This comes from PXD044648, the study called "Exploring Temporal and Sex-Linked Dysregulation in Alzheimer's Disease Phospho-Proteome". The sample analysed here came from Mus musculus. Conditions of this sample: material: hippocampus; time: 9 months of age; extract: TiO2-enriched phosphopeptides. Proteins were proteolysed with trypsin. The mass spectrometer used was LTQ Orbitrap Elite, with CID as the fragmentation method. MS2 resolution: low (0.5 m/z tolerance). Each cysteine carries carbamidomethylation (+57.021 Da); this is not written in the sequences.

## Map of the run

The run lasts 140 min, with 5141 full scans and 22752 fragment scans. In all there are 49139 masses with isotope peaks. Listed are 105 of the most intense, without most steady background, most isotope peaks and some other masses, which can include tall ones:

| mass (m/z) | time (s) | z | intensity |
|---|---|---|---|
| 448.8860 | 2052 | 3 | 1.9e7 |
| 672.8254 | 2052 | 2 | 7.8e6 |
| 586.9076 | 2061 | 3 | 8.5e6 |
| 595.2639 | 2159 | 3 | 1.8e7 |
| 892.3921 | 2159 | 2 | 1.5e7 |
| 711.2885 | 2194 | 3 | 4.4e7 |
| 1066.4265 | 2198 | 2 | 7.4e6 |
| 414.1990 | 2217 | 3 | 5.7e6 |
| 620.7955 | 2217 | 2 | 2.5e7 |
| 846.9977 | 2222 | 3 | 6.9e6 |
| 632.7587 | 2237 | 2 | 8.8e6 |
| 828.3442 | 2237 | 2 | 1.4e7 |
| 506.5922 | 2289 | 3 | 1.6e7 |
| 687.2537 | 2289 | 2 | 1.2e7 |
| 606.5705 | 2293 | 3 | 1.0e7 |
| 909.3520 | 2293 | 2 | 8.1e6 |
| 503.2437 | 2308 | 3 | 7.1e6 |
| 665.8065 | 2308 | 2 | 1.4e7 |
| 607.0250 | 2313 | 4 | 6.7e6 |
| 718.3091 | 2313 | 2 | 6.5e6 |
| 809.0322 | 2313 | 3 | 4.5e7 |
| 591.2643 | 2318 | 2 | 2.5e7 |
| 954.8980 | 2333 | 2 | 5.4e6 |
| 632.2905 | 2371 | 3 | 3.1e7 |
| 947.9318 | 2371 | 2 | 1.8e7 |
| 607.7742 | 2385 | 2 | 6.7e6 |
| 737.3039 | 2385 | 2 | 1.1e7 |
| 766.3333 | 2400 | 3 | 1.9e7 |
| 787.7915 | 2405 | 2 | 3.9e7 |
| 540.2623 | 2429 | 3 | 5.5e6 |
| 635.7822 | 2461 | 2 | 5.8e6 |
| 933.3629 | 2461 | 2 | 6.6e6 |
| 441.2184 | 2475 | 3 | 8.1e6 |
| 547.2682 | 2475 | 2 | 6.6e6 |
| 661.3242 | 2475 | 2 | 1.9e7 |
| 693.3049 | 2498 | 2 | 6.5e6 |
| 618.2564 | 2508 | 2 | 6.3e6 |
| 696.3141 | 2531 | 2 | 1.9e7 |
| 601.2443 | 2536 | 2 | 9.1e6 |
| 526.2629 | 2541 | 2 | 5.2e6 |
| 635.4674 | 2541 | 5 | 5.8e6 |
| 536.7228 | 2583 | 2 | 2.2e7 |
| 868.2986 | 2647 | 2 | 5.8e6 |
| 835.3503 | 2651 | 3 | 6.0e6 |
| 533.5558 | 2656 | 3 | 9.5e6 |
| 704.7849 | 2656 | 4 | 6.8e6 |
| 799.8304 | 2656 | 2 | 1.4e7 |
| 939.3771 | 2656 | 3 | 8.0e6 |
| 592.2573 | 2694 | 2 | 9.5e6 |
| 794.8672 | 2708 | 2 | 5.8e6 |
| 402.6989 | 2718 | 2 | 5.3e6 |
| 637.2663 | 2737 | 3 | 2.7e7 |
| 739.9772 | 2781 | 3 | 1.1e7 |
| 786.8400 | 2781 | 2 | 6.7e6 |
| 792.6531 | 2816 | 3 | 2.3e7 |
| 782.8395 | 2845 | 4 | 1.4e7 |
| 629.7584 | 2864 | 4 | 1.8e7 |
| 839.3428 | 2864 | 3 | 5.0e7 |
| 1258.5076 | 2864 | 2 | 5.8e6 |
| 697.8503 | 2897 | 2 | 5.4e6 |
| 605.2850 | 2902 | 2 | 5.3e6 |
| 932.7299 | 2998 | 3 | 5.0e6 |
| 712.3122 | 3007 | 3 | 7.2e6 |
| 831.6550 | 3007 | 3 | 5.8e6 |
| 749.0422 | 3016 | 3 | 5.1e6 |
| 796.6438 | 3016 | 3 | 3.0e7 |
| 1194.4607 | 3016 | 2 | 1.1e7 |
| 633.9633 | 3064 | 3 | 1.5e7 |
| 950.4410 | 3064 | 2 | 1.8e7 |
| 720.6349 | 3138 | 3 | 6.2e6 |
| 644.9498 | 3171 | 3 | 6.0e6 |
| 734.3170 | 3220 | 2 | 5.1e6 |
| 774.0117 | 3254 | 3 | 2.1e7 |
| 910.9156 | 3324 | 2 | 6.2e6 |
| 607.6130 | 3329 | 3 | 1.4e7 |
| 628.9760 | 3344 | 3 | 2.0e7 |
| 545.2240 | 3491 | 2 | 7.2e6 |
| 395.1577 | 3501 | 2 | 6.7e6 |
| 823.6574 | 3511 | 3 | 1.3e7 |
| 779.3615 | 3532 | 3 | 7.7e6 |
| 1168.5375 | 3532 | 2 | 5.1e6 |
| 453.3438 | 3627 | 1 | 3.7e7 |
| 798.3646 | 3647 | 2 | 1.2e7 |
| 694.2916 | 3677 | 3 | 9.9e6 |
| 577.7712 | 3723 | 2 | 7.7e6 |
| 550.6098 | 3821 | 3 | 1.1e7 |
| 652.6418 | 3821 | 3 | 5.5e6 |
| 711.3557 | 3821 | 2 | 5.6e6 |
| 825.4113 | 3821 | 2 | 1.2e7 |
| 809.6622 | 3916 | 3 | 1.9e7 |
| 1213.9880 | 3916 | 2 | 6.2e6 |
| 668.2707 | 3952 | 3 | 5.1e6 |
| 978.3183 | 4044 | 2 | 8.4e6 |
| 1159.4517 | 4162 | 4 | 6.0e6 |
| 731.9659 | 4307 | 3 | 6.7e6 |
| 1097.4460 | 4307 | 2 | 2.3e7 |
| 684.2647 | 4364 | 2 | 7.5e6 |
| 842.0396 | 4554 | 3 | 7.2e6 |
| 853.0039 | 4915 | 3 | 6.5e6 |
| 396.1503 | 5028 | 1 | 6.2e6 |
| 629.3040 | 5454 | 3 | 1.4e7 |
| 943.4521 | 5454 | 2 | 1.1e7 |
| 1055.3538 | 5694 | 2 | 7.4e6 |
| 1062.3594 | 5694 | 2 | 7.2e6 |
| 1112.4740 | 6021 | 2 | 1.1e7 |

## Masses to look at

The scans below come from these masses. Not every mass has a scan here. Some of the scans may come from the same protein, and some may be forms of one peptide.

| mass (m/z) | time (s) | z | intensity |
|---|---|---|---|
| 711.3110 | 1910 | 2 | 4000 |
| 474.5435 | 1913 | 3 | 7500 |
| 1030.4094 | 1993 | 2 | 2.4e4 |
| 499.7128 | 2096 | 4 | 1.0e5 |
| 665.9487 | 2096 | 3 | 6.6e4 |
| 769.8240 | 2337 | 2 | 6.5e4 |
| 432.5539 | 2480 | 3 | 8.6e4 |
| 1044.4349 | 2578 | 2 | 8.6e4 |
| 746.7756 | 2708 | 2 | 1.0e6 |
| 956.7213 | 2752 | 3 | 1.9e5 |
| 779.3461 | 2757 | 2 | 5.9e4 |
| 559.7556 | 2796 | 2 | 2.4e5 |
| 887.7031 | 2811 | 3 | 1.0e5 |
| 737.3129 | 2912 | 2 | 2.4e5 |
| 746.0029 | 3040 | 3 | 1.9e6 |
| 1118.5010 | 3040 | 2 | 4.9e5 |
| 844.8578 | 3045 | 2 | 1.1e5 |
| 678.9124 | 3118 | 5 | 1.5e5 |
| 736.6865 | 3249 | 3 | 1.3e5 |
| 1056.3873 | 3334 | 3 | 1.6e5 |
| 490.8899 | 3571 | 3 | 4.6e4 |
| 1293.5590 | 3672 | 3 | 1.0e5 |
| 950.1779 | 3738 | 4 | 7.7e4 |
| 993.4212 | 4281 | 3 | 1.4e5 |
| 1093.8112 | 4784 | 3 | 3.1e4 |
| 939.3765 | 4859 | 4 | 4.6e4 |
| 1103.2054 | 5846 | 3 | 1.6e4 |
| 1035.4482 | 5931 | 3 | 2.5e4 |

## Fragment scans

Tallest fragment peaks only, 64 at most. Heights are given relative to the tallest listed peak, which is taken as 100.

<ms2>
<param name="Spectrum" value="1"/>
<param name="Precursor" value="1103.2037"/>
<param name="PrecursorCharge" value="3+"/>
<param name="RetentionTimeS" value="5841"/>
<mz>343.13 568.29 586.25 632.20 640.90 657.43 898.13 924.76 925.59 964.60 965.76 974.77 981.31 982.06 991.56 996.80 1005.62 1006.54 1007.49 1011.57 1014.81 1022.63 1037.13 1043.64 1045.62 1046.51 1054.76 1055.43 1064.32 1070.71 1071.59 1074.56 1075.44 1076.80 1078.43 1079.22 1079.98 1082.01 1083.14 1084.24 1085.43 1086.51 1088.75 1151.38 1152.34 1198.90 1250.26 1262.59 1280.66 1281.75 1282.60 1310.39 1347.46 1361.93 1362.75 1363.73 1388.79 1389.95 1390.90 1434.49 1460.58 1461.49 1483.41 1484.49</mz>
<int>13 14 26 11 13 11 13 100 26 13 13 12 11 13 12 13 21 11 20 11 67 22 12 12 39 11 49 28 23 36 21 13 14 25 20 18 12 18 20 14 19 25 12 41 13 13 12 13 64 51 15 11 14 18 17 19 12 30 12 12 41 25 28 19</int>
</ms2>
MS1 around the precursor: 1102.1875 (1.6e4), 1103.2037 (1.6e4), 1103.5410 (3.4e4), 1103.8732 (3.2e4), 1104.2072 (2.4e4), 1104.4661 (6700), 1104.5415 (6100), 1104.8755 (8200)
Candidate: TLDGEAGS[Phospho]PVGPDALPADGQVPATQLLAGWPAR, probability 0.80; else T[Phospho]LDGEAGSPVGPDALPADGQVPATQLLAGWPAR, probability 0.10
The site of the modification is ambiguous.
From: Disabled homolog 2-interacting protein (Dab2ip, Q3UHC7)
Matched peaks (first sequence): {"y18++": 924.76, "b21++": 1014.81, "y12": 1280.66, "y12 isotope": 1281.75, "y23++": 1151.38, "b15": 1460.58, "precursor-H3PO4+++": 1070.71, "b29++": 1389.95, "b30++": 1483.41, "y5": 586.25, "b15 isotope": 1461.49, "b11": 1064.32, "b21-H2O++": 1005.62, "b10 or y20-H2O++": 1007.49, "b28++": 1361.93, "b14": 1347.46, "y5-H2O": 568.29, "y21++": 1074.56, "y3": 343.13, "y12++": 640.90, "y19++": 981.31, "y9": 1011.57, "y6": 657.43}

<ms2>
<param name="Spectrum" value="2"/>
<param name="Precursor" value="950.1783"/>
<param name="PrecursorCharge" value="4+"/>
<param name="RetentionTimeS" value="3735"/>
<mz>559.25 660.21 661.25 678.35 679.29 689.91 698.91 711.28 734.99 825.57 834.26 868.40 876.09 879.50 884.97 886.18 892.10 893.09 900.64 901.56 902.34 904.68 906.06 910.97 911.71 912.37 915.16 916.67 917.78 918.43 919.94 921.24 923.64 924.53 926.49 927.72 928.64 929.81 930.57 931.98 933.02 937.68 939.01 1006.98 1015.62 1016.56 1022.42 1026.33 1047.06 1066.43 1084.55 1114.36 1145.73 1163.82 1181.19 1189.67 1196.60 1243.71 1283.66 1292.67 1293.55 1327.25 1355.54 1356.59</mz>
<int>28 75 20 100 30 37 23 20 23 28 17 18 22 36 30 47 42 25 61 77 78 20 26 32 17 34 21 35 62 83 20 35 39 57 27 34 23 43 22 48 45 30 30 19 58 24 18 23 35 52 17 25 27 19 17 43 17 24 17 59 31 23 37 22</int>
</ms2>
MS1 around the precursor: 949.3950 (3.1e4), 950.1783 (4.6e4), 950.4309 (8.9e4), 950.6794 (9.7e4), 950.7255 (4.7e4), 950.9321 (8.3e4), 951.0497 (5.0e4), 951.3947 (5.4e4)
Candidate: SAT[Phospho]PATDGSATPATDGSVTPATDGSITPATDGSVTPATDR, probability 0.25; else S[Phospho]ATPATDGSATPATDGSVTPATDGSITPATDGSVTPATDR, probability 0.15; else SATPATDGS[Phospho]ATPATDGSVTPATDGSITPATDGSVTPATDR, probability 0.05; else SATPAT[Phospho]DGSATPATDGSVTPATDGSITPATDGSVTPATDR, probability 0.05
The site of the modification is ambiguous.
From: CaM kinase-like vesicle-associated protein (Camkv, Q3UHL1), if the peptide is right
Matched peaks (first sequence): {"y6": 660.21, "y21++": 1015.62, "b20-H2O++": 924.53, "y22++": 1066.43, "y5": 559.25, "b21-H3PO4++": 919.94, "y6 isotope": 661.25, "b11-H2O": 1022.42, "b9": 868.40, "b26-H2O++": 1196.60}

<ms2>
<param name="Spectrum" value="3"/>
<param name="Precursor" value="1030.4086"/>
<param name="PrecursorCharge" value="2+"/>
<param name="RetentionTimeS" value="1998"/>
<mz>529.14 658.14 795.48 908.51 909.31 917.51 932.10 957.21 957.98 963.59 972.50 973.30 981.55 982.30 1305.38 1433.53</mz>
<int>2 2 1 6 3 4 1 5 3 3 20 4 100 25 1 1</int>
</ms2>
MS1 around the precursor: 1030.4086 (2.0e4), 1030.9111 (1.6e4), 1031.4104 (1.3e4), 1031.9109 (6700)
Candidate: GRAEDEGS[Phospho]TEEGGKADEDK, probability 0.40; else GRAEDEGST[Phospho]EEGGKADEDK, probability 0.15
The site of the modification is ambiguous.
From: Transcription elongation factor A protein-like 5 (Tceal5, Q8CCT4), if the peptide is right
Matched peaks (first sequence): {"precursor-H3PO4++": 981.55, "b18-H3PO4++": 908.51, "b18++": 957.21, "b5": 529.14, "y14-H3PO4": 1433.53}

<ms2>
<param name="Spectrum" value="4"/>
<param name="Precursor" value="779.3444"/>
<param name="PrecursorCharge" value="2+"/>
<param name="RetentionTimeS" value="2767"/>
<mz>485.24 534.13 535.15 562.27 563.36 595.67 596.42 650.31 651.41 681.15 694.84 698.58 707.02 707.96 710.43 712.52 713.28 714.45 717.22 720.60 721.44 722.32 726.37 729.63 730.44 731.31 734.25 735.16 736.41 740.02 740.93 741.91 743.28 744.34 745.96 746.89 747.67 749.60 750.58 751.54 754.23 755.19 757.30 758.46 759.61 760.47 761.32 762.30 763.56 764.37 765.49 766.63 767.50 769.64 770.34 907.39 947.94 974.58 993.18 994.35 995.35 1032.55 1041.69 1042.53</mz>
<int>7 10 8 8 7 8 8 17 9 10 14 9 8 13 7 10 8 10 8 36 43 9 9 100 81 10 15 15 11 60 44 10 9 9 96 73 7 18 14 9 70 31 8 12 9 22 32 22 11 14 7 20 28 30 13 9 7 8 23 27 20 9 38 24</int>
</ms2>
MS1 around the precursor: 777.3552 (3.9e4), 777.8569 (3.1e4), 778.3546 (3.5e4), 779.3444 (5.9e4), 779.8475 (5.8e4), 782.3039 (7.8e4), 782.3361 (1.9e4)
Candidate: no reliable match

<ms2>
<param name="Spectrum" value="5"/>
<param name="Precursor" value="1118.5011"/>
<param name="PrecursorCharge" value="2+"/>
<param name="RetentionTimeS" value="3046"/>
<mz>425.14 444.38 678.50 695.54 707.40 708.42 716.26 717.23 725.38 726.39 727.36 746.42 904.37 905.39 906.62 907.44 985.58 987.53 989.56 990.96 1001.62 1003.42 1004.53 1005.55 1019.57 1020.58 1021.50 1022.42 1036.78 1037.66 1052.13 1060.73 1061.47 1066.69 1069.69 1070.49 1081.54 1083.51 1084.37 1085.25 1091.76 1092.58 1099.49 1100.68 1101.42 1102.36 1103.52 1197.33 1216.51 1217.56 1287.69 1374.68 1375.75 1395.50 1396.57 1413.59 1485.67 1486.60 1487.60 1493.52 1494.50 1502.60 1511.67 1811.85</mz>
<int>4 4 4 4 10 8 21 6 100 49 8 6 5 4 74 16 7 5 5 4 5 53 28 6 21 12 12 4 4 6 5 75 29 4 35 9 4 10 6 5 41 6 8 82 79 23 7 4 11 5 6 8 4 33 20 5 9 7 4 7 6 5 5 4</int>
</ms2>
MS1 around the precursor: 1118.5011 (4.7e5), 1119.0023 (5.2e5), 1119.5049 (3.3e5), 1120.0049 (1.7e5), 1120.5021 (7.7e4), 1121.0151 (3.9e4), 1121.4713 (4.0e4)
Candidate: EKS[Phospho]PPDQSAVPNT[Phospho]PPSTPVK, probability 0.99
From: Alpha-adducin (Add1, Q9QYC0)
Matched peaks: {"y7": 725.38, "b10-H2O": 1101.42, "y8 or y17++": 906.62, "b9-NH3": 1003.42, "y7 isotope": 726.39, "precursor-H3PO4++": 1069.69, "b9-NH3 isotope": 1004.53, "b10-H2O isotope": 1102.36, "b6-H2O": 716.26, "y10-H3PO4": 1019.57, "b11 or y11": 1216.51, "y7-H2O or b13-H3PO4++": 707.40, "y14-NH3": 1485.67, "y13": 1374.68, "y10-H2O": 1099.49, "y14-NH3 isotope": 1486.60, "b13-H2O": 1493.52, "y12": 1287.69, "b13-H3PO4": 1413.59, "b13": 1511.67, "y14": 1502.60, "y13 isotope": 1375.75, "b3": 425.14, "y4": 444.38, "y17": 1811.85}

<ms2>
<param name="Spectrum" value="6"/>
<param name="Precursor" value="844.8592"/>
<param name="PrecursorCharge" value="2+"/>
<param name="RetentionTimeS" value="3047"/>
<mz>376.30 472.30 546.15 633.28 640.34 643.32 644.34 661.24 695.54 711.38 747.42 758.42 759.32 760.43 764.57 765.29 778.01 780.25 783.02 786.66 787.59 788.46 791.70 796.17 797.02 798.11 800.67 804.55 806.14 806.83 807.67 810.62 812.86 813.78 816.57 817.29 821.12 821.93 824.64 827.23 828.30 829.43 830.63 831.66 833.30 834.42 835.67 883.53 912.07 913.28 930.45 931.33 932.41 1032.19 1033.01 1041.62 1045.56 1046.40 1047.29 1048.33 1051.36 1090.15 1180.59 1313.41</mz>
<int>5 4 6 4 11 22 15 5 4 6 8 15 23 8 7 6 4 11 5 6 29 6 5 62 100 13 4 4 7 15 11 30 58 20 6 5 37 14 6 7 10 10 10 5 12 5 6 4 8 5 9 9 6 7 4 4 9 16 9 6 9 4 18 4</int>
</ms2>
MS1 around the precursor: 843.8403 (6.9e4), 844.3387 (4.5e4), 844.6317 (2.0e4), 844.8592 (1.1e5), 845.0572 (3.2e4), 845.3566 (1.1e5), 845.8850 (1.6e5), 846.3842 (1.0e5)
Candidate: M[Oxidation]SES[Phospho]LDTADPAVTGAK, probability 0.50; else M[Oxidation]S[Phospho]ESLDTADPAVTGAK, probability 0.40
The site of the modification is ambiguous.
From: Ras-related protein Rab-3A (Rab3a, P63011)
Matched peaks (first sequence): {"precursor-H3PO4++": 796.17, "b6": 759.32, "y7": 643.32, "b9": 1046.40, "y8": 758.42, "b8-H3PO4": 833.30, "y9": 829.43, "y11": 1045.56, "b8": 931.33, "y10": 930.45, "b9 isotope": 1047.29, "b6 isotope": 760.43, "b5-H3PO4": 546.15, "b8 isotope": 932.41, "y4": 376.30, "b8-H3PO4 isotope": 834.42, "b6-H3PO4": 661.24, "b12": 1313.41}

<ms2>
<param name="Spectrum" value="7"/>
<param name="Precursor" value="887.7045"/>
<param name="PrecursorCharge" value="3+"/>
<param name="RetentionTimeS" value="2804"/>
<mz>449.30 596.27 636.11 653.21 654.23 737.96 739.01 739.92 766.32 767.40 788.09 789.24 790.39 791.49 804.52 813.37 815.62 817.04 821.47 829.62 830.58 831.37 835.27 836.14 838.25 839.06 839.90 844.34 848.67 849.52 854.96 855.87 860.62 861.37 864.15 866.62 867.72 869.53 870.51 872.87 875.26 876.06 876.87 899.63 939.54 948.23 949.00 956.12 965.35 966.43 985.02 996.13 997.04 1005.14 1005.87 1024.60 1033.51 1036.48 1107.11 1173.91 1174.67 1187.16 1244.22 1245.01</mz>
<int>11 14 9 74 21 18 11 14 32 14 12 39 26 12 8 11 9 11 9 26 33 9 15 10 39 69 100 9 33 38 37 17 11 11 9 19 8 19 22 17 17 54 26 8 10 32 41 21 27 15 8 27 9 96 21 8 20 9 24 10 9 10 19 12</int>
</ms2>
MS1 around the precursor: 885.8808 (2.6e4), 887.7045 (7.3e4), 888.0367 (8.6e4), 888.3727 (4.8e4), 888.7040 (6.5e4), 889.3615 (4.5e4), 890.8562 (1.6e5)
Candidate: SLNPQKSGEEEDS[Phospho]GSAAQLGM[Oxidation]CNR, probability 0.40; else SLNPQKSGEEEDSGS[Phospho]AAQLGM[Oxidation]CNR, probability 0.25; else SLNPQKS[Phospho]GEEEDSGSAAQLGM[Oxidation]CNR, probability 0.20; else S[Phospho]LNPQKSGEEEDSGSAAQLGM[Oxidation]CNR, probability 0.10
The site of the modification is ambiguous.
From: Huntingtin (Htt, P42859)
Matched peaks (first sequence): {"b16-H2O++": 839.90, "b19++": 1005.14, "y5": 653.21, "precursor-H3PO4+++": 854.96, "b16++": 848.67, "y6": 766.32, "y8": 965.35, "b21++": 1107.11, "y5 isotope": 654.23, "b19-H3PO4++": 956.12, "b20++": 1033.51, "b23++": 1244.22, "y8 isotope": 966.43, "b17-H3PO4++": 835.27, "y4": 596.27, "y6 isotope": 767.40, "b15++": 813.37, "y3": 449.30, "b18-H2O++": 939.54, "b22++": 1187.16, "y21++": 1173.91, "y9": 1036.48, "b18-H3PO4++": 899.63, "b20-H2O++": 1024.60}

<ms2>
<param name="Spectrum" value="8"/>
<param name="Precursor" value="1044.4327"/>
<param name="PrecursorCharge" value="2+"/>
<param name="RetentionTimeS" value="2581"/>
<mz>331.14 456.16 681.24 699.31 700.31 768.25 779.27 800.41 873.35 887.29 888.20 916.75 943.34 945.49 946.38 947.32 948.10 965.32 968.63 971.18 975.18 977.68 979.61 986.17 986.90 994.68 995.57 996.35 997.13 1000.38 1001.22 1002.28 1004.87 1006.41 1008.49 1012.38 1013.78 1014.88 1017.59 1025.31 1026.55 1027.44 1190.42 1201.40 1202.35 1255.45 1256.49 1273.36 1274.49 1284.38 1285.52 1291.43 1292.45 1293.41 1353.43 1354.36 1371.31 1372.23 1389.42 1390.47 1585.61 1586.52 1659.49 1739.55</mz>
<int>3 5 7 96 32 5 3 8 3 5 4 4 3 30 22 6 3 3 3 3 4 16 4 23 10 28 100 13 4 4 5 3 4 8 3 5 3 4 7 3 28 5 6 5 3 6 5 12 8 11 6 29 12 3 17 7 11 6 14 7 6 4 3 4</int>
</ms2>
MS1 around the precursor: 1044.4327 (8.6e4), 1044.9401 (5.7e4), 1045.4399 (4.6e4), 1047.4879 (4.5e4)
Candidate: SASQESTLS[Phospho]DDSTPPSSSPK, probability 0.90
From: Sterile alpha motif domain-containing protein 14 (Samd14, Q8K070)
Matched peaks: {"precursor-H3PO4++": 995.57, "y7": 699.31, "y7 isotope": 700.31, "b13-H3PO4": 1291.43, "b13": 1389.42, "b13-H3PO4 isotope": 1292.45, "b13-H2O": 1371.31, "y12": 1284.38, "y8": 800.41, "b13 isotope": 1390.47, "y7-H2O": 681.24, "b13-H2O isotope": 1372.23, "y12 isotope": 1285.52, "y15": 1585.61, "b12-H3PO4": 1190.42, "y9": 887.29, "b11": 1201.40, "y15 isotope": 1586.52, "b17-H2O": 1739.55, "a9": 943.34, "b9-H3PO4": 873.35, "y18++": 965.32, "b9": 971.18, "b11 isotope": 1202.35, "b17-H3PO4": 1659.49, "y3": 331.14}

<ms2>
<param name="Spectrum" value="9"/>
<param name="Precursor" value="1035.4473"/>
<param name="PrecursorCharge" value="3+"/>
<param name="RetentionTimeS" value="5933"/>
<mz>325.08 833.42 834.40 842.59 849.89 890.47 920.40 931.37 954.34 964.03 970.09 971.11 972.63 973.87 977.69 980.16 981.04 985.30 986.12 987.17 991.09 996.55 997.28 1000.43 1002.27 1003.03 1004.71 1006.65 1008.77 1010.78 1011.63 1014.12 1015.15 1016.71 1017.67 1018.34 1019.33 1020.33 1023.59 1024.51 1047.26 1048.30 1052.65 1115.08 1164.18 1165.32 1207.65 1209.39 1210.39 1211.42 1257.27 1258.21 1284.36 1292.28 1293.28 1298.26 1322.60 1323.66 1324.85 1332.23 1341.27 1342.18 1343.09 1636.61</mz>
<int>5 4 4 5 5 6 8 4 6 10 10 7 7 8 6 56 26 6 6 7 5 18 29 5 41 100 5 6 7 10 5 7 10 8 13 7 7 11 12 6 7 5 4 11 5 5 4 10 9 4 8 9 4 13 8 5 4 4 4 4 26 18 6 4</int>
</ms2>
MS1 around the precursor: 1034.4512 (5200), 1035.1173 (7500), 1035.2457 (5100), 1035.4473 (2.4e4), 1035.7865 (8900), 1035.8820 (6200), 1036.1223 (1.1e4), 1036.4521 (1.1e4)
Candidate: S[Phospho]PGTPAGEGSGS[Phospho]PPKWQIGEQEFEALMR as its M+1 isotope, probability 0.65; else SPGT[Phospho]PAGEGSGS[Phospho]PPKWQIGEQEFEALMR as its M+1 isotope, probability 0.20; else S[Phospho]PGTPAGEGS[Phospho]GSPPKWQIGEQEFEALMR as its M+1 isotope, probability 0.10
The site of the modification is ambiguous.
From: Alpha-adducin (Add1, Q9QYC0)
Matched peaks (first sequence): {"y16++": 980.16, "precursor-H3PO4+++": 1002.27, "y24++": 1341.27, "y24-H3PO4++": 1292.28, "y8": 1023.59, "y20-H3PO4++": 1115.08, "y10": 1209.39, "y10 isotope": 1210.39, "y22++": 1257.27, "b12-H3PO4": 1047.26, "y8 isotope": 1024.51, "y20++": 1164.18, "b4-H3PO4": 325.08, "b12-H3PO4 isotope": 1048.30, "b17-H3PO4++": 842.59, "y11 isotope": 1323.66, "y11": 1322.60, "y15++": 931.37, "b9": 834.40, "y24-H2O++": 1332.23}

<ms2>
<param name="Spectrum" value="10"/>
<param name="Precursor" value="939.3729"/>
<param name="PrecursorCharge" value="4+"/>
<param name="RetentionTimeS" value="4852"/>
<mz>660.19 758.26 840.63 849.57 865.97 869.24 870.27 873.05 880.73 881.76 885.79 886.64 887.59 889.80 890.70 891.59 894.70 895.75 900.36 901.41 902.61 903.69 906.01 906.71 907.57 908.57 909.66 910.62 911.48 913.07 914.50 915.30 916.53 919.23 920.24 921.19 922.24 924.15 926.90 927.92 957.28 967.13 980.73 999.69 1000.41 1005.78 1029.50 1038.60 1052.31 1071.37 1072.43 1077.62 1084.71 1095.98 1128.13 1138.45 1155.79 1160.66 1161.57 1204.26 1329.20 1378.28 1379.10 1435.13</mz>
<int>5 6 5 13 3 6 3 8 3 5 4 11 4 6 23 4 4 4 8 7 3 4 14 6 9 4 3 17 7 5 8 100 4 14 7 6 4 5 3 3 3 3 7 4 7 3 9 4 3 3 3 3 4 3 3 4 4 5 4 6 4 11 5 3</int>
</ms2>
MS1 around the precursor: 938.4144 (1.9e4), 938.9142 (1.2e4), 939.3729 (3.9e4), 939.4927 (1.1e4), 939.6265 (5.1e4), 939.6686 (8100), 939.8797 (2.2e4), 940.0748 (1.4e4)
Candidate: SLEETLHNVDLS[Phospho]S[Phospho]DDELPRDEEALEDS[Phospho]AEEK, probability 0.25; else S[Phospho]LEETLHNVDLS[Phospho]SDDELPRDEEALEDS[Phospho]AEEK, probability 0.20; else S[Phospho]LEETLHNVDLSS[Phospho]DDELPRDEEALEDS[Phospho]AEEK, probability 0.20; else SLEET[Phospho]LHNVDLS[Phospho]SDDELPRDEEALEDS[Phospho]AEEK, probability 0.10
The site of the modification is ambiguous.
From: Caveolae-associated protein 2 (Cavin2, Q63918), if the peptide is right
Matched peaks (first sequence): {"precursor-H3PO4++++": 915.30, "y15++": 906.01, "b23+++": 919.23, "y14++": 849.57, "b23-H3PO4+++": 886.64, "b23++": 1378.28, "b17++": 1029.50, "y21+++": 873.05, "y8": 1000.41, "y6": 758.26, "y6-H3PO4": 660.19, "b23-H3PO4++": 1329.20, "b10": 1138.45, "y9": 1071.37}

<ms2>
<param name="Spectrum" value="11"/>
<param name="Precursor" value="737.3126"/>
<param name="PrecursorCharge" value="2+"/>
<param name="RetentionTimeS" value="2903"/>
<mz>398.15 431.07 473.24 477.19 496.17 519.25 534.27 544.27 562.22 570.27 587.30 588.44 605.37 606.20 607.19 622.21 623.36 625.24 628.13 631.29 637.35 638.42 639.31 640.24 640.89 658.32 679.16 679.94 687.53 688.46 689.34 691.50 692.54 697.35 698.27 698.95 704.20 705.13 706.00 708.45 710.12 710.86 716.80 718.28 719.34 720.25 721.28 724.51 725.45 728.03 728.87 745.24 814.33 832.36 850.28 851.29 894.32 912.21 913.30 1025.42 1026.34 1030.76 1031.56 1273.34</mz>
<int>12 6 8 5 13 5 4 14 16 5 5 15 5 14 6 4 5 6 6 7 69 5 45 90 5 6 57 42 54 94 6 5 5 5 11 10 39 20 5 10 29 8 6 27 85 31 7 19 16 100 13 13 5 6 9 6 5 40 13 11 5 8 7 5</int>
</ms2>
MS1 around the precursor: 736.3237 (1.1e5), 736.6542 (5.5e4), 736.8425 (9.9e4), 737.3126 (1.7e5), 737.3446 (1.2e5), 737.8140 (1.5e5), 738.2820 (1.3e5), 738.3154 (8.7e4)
Candidate: TVTM[Oxidation]IS[Phospho]PEDEQK, probability 0.90
From: Uncharacterized protein KIAA0513 (Kiaa0513, Q8R0A7)
Matched peaks: {"precursor-H2O++": 728.03, "precursor-H3PO4++": 688.46, "y10++": 637.35, "y7": 912.21, "b5": 562.22, "y10-H3PO4++": 588.44, "b5-H2O": 544.27, "y6": 745.24, "y7 isotope": 913.30, "y8": 1025.42, "b6-H3PO4": 631.29, "b4-H2O": 431.07, "y7-H2O": 894.32, "y4": 519.25, "y8 isotope": 1026.34, "y7-H3PO4": 814.33, "y10": 1273.34, "a5": 534.27}

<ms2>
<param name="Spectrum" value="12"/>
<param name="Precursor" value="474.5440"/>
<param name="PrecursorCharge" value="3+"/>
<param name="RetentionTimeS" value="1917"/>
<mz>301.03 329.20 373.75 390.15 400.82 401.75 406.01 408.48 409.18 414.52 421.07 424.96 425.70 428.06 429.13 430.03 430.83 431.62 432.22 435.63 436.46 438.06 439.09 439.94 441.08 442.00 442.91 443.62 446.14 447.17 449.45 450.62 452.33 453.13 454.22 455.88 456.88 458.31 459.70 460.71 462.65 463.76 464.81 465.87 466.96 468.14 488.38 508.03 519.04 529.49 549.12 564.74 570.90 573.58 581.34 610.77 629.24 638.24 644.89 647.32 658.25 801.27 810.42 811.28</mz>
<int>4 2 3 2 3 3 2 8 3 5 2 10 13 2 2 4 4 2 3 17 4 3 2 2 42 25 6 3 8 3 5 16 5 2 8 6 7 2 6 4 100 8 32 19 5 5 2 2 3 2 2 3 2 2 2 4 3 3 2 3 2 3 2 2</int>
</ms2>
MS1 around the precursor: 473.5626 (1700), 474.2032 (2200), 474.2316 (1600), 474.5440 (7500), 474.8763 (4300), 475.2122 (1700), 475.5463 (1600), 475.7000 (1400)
Candidate: GRAEDEGSTEEGGK, probability 0.90
From: Transcription elongation factor A protein-like 5 (Tceal5, Q8CCT4)
Matched peaks: {"y4": 390.15}

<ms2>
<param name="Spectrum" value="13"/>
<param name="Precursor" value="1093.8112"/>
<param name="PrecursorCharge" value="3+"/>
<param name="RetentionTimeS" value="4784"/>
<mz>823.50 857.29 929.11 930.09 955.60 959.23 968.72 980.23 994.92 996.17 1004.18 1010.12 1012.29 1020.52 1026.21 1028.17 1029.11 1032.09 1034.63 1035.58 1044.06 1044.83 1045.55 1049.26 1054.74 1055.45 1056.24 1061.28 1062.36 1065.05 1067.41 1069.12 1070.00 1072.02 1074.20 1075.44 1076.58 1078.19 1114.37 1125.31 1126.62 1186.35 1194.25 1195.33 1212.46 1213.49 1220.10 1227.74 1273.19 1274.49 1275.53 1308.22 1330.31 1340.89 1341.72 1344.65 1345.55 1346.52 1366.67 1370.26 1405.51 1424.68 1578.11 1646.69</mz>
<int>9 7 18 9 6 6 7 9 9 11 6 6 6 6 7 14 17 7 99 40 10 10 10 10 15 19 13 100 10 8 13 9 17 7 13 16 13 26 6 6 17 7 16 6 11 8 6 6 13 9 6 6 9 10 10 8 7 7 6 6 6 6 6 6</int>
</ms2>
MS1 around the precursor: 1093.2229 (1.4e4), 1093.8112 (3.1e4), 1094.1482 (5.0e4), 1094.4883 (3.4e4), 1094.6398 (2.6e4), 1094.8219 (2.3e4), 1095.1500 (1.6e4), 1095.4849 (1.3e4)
Candidate: GSSEAS[Phospho]PSRDASPGGPGGPGFASTDISMYTLSR, probability 0.70; else GSS[Phospho]EASPSRDASPGGPGGPGFASTDISMYTLSR, probability 0.05; else GSSEASPS[Phospho]RDASPGGPGGPGFASTDISMYTLSR, probability 0.05
The site of the modification is ambiguous.
From: Voltage-dependent calcium channel gamma-8 subunit (Cacng8, Q8VHW2), if the peptide is right
Matched peaks (first sequence): {"precursor-H3PO4+++": 1061.28, "y21++": 1034.63, "y22++": 1078.19, "y18++": 929.11, "b12": 1212.46, "b24-H3PO4++": 1049.26, "b22-H2O++": 994.92, "y15++": 823.50, "y12": 1344.65, "b12 isotope": 1213.49, "y12 isotope": 1345.55, "b12-H3PO4": 1114.37, "b11": 1125.31, "b14": 1366.67, "b15-H2O": 1405.51, "b22++": 1004.18, "y28++": 1424.68}

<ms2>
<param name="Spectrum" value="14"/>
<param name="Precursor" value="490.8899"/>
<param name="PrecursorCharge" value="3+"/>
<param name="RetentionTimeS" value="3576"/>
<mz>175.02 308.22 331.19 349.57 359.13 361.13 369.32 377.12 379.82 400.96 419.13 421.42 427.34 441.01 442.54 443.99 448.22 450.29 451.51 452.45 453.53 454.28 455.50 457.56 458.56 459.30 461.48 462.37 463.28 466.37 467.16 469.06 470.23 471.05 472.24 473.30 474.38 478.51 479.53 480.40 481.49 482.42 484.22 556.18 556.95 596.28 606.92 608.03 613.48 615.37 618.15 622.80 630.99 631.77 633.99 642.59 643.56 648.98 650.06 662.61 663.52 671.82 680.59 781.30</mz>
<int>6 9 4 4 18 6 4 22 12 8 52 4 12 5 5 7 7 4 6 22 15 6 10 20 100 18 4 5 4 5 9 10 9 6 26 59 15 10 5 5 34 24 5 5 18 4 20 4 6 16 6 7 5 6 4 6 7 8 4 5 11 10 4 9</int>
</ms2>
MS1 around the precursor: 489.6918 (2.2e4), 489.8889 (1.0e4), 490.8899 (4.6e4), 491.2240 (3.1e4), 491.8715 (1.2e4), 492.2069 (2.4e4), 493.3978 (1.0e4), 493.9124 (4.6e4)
Candidate: SSAIQMGT[Phospho]PELEK, probability 0.99
From: A-kinase anchor protein 5 (Akap5, D3YVF0)
Matched peaks: {"precursor-H3PO4+++": 458.56, "a5": 459.30, "b4": 359.13, "y9++": 556.95, "y5": 615.37, "b8-H3PO4++": 379.82, "y7++": 427.34, "y5++": 308.22, "y11++": 648.98, "y10++": 613.48, "b6": 618.15, "b2": 175.02}

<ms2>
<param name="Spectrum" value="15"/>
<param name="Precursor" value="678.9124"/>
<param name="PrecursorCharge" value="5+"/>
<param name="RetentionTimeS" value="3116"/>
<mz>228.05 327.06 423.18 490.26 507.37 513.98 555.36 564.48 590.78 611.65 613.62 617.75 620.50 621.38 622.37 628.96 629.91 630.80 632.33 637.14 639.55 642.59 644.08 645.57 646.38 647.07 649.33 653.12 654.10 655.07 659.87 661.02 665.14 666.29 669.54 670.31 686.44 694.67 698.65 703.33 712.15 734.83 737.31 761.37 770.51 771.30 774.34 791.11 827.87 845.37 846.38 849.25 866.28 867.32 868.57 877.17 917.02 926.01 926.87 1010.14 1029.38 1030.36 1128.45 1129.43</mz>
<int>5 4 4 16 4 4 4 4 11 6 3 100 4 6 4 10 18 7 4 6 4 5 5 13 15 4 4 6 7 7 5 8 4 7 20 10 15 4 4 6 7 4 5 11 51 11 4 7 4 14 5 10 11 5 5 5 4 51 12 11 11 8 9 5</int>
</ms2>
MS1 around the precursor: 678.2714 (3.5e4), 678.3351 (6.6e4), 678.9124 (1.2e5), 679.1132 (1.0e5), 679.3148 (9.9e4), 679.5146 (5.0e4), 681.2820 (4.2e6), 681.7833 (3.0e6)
Candidate: ASAPRPPPAPADGADPAPVEESEARPDGEGS[Phospho]PSK as its M+1 isotope, probability 0.70; else ASAPRPPPAPADGADPAPVEESEARPDGEGSPS[Phospho]K as its M+1 isotope, probability 0.15
The site of the modification is ambiguous.
From: Breakpoint cluster region protein (Bcr, Q6PAJ1)
Matched peaks (first sequence): {"y17+++": 617.75, "b17++": 770.51, "y17++": 926.01, "b15++": 686.44, "b9": 845.37, "y19++": 1010.14, "y11++": 590.78, "b17-H2O++": 761.37, "y25+++": 849.25, "b14++": 628.96, "b12": 1128.45, "y6-H2O": 666.29, "b9 isotope": 846.38, "b12 isotope": 1129.43, "b4": 327.06, "b8": 774.34}

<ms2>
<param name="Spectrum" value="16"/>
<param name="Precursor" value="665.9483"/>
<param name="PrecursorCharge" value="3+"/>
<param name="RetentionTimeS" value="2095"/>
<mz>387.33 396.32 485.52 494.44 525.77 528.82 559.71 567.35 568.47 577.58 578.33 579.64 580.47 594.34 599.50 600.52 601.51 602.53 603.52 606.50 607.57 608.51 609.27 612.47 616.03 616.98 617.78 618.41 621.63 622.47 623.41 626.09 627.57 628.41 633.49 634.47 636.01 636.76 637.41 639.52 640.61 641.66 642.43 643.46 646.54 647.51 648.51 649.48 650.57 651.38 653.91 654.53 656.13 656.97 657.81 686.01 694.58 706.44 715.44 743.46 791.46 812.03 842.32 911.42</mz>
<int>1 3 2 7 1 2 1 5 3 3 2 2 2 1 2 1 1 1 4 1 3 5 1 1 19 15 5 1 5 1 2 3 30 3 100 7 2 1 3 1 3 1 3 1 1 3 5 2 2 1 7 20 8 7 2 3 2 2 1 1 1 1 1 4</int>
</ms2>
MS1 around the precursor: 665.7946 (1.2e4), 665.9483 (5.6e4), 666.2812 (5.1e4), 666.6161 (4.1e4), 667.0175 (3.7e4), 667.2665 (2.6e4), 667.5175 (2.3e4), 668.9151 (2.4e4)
Candidate: STANHDSES[Phospho]PVHSPSAHR, probability 0.98
From: Lysosomal-trafficking regulator (Lyst, P97412)
Matched peaks: {"precursor-H3PO4+++": 633.49, "y6": 654.53, "y9++": 494.44, "y5": 567.35, "y11++": 642.43, "b6": 626.09, "y12++": 686.01}

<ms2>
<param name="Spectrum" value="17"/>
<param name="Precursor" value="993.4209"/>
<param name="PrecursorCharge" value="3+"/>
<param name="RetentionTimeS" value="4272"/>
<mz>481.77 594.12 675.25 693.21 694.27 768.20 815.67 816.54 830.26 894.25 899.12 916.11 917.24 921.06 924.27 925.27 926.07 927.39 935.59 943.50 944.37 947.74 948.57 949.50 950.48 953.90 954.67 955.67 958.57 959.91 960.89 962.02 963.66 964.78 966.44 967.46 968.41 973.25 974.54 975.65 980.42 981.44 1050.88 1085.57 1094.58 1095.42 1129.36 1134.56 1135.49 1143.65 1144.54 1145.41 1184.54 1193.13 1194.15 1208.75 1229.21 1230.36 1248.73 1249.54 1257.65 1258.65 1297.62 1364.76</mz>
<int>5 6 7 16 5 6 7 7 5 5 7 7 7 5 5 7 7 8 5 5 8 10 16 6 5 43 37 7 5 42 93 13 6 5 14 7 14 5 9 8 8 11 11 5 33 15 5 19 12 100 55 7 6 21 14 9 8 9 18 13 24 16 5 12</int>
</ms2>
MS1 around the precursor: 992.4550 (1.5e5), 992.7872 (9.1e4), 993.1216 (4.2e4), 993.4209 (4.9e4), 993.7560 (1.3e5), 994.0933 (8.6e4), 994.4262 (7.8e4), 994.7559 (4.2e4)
Candidate: YSDVEVPASVTGHSFASDGDSGTCS[Phospho]PLR, probability 0.80; else YSDVEVPASVTGHSFASDGDSGT[Phospho]CSPLR, probability 0.05; else YSDVEVPASVTGHSFASDGDS[Phospho]GTCSPLR, probability 0.05
The site of the modification is ambiguous.
From: Alpha-adducin (Add1, Q9QYC0)
Matched peaks (first sequence): {"y22++": 1143.65, "precursor-H3PO4+++": 960.89, "b19++": 953.90, "y22-H3PO4++ or y21++": 1094.58, "y24++": 1257.65, "y23++": 1193.13, "b25-H3PO4++ or y24-H2O++": 1248.73, "b6": 693.21, "b9": 948.57, "y18++": 966.44, "y26++": 1364.76, "y20-NH3++ or y20-H2O++": 1050.88, "y9-H3PO4": 974.54, "y24-H3PO4++": 1208.75, "b6-H2O": 675.25, "b5": 594.12, "b9 isotope": 949.50, "y10": 1129.36}

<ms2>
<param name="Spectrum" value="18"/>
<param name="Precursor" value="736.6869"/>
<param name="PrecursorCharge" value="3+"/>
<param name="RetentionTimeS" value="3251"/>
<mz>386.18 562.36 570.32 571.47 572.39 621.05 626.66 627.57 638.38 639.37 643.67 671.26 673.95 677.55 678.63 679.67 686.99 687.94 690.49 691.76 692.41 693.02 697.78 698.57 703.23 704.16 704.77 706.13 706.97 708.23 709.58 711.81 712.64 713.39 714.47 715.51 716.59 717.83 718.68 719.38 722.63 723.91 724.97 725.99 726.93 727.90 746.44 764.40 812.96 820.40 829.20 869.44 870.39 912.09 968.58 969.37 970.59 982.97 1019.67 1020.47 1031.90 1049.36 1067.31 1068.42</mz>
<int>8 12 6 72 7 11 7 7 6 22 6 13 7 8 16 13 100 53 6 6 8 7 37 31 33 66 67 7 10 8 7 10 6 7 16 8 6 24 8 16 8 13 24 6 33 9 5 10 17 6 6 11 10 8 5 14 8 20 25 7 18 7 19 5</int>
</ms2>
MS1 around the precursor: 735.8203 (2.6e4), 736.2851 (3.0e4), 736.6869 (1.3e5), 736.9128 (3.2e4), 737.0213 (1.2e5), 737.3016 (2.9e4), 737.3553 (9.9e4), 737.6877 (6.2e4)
Candidate: AT[Phospho]PATEESTVPATQSSALPAAK, probability 0.65; else ATPAT[Phospho]EESTVPATQSSALPAAK, probability 0.20
The site of the modification is ambiguous.
From: CaM kinase-like vesicle-associated protein (Camkv, Q3UHL1)
Matched peaks (first sequence): {"y12++": 571.47, "precursor-H3PO4+++": 704.16, "y7-H2O": 639.37, "b21-H3PO4++": 982.97, "b10": 1067.31, "b21++": 1031.90, "b10-H3PO4": 969.37, "y14++": 671.26, "b14-H2O++": 723.91, "y13++": 621.05, "b18++": 912.09, "y4": 386.18, "b10-H2O": 1049.36, "y6": 570.32, "b10 isotope": 1068.42}

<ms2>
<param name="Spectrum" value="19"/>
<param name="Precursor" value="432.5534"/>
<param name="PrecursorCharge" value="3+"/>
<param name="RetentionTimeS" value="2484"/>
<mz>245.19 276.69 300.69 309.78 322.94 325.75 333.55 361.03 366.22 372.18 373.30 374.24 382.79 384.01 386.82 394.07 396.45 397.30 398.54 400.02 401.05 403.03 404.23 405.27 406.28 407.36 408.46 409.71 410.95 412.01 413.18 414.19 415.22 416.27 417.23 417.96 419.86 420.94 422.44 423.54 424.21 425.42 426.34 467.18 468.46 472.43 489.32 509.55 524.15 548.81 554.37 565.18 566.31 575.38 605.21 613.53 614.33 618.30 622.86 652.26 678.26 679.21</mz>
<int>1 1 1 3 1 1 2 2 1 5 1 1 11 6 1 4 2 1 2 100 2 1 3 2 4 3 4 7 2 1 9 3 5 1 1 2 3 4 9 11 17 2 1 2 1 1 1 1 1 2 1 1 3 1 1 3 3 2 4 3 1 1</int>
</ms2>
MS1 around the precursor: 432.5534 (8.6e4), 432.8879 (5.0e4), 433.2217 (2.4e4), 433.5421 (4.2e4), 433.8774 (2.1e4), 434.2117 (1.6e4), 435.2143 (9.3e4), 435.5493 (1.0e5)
Candidate: RQS[Phospho]LIEDARK, probability 0.95
From: Tyrosine 3-monooxygenase (Th, P24529)
Matched peaks: {"precursor-H3PO4+++": 400.02, "a3": 424.21, "b7-H3PO4++": 413.18, "b6++": 404.23, "y5++": 309.78, "y5": 618.30}

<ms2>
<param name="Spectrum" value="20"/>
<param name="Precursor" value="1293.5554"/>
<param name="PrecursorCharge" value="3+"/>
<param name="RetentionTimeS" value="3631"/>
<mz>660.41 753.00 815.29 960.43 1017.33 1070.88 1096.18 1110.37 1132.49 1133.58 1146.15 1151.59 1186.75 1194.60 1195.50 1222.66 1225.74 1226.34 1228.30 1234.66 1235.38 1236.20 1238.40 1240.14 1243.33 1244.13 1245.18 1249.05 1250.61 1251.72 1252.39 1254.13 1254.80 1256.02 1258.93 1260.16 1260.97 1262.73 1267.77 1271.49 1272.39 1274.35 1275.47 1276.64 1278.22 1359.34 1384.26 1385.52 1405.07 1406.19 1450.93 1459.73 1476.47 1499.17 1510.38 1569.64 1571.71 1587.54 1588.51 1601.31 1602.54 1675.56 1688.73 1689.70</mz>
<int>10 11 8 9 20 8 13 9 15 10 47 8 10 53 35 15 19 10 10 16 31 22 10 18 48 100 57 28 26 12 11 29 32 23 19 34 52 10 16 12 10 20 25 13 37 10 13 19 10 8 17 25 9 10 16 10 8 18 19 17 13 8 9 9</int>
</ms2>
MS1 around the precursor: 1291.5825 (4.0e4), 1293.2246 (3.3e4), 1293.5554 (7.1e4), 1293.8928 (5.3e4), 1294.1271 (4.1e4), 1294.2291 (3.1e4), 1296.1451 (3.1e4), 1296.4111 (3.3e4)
Candidate: SATPATDGSATPATDGSVT[Phospho]PATDGSITPATDGS[Phospho]VTPATDR as its M+1 isotope, probability 0.15; else SATPATDGSATPATDGSVTPATDGSIT[Phospho]PATDGS[Phospho]VTPATDR as its M+1 isotope, probability 0.10; else SATPATDGSATPATDGSVT[Phospho]PATDGSITPATDGSVT[Phospho]PATDR as its M+1 isotope, probability 0.10; else SATPATDGSATPATDGSVTPATDGSIT[Phospho]PATDGSVT[Phospho]PATDR as its M+1 isotope, probability 0.05
The site of the modification is ambiguous.
From: CaM kinase-like vesicle-associated protein (Camkv, Q3UHL1), if the peptide is right
Matched peaks (first sequence): {"precursor-H3PO4+++": 1260.97, "y22++": 1146.15, "y29++": 1459.73, "b18 isotope": 1588.51, "b18": 1587.54, "y25++": 1267.77, "y30++": 1510.38, "y6": 660.41, "b18-H2O": 1569.64, "b11": 960.43, "y34++": 1675.56}

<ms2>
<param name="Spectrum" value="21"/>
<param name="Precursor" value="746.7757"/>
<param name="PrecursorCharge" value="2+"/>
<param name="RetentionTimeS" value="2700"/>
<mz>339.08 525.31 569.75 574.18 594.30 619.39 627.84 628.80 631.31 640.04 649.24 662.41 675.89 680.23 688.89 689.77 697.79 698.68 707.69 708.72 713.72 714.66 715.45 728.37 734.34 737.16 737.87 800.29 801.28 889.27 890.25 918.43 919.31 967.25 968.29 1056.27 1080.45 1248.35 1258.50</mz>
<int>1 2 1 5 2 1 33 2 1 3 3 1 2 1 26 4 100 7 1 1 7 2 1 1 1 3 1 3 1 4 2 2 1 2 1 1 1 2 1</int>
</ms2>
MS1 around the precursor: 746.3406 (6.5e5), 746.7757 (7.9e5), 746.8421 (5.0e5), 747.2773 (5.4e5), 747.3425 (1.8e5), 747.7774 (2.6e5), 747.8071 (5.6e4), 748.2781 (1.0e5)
Candidate: S[Phospho]APTS[Phospho]PCDQELK, probability 0.85; else SAPT[Phospho]S[Phospho]PCDQELK, probability 0.05
The site of the modification is ambiguous.
From: Protein kinase C epsilon type (Prkce, P16054)
Matched peaks (first sequence): {"precursor-H3PO4++": 697.79, "y10++": 627.84, "y7": 889.27, "y7 isotope": 890.25, "b4-H3PO4": 339.08}

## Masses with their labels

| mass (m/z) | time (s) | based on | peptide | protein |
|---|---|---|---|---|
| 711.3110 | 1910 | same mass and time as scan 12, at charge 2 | GRAEDEGSTEEGGK | Tceal5 |
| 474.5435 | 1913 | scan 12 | GRAEDEGSTEEGGK | Tceal5 |
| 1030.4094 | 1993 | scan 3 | GRAEDEGS[Phospho]TEEGGKADEDK (only a guess) | Tceal5, if the peptide is right |
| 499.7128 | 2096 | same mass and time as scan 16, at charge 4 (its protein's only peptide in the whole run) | STANHDSES[Phospho]PVHSPSAHR | Lyst (rests on one peptide) |
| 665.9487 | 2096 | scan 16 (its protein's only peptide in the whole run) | STANHDSES[Phospho]PVHSPSAHR | Lyst (rests on one peptide) |
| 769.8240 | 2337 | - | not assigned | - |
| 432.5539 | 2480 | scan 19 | RQS[Phospho]LIEDARK | Th |
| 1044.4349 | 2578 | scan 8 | SASQESTLS[Phospho]DDSTPPSSSPK | Samd14 |
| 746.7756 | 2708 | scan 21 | S[Phospho]APTS[Phospho]PCDQELK (site uncertain) | Prkce |
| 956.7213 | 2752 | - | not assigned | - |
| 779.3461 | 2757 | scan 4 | not assigned | - |
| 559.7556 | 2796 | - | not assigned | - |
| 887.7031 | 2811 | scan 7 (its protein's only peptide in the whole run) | SLNPQKSGEEEDS[Phospho]GSAAQLGM[Oxidation]CNR (site uncertain) | Htt (rests on one peptide) |
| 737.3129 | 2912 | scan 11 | TVTM[Oxidation]IS[Phospho]PEDEQK | Kiaa0513 |
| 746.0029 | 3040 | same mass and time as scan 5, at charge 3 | EKS[Phospho]PPDQSAVPNT[Phospho]PPSTPVK | Add1 |
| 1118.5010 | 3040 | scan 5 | EKS[Phospho]PPDQSAVPNT[Phospho]PPSTPVK | Add1 |
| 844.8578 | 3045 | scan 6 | M[Oxidation]SES[Phospho]LDTADPAVTGAK (site uncertain) | Rab3a |
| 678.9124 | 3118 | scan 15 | ASAPRPPPAPADGADPAPVEESEARPDGEGS[Phospho]PSK as its M+1 isotope (site uncertain) | Bcr |
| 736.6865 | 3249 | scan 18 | AT[Phospho]PATEESTVPATQSSALPAAK (site uncertain) | Camkv |
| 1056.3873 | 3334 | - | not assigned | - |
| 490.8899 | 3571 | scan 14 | SSAIQMGT[Phospho]PELEK | Akap5 |
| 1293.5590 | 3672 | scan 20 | SATPATDGSATPATDGSVT[Phospho]PATDGSITPATDGS[Phospho]VTPATDR as its M+1 isotope (only a guess) | Camkv, if the peptide is right |
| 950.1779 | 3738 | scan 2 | SAT[Phospho]PATDGSATPATDGSVTPATDGSITPATDGSVTPATDR (only a guess) | Camkv, if the peptide is right |
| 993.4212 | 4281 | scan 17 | YSDVEVPASVTGHSFASDGDSGTCS[Phospho]PLR (site uncertain) | Add1 |
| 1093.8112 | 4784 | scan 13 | GSSEAS[Phospho]PSRDASPGGPGGPGFASTDISMYTLSR (uncertain) | Cacng8, if the peptide is right |
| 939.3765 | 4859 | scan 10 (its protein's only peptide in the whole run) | SLEETLHNVDLS[Phospho]S[Phospho]DDELPRDEEALEDS[Phospho]AEEK (only a guess) | Cavin2, if the peptide is right (rests on one peptide) |
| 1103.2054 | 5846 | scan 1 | TLDGEAGS[Phospho]PVGPDALPADGQVPATQLLAGWPAR (site uncertain) | Dab2ip |
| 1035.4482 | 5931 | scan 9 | S[Phospho]PGTPAGEGSGS[Phospho]PPKWQIGEQEFEALMR as its M+1 isotope (site uncertain) | Add1 |

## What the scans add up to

- Scans 5, 9 and 17: 3 peptides of Alpha-adducin (Add1, Q9QYC0). These scans cover residues 355-382, 407-434 and 598-617 of its 735 residues.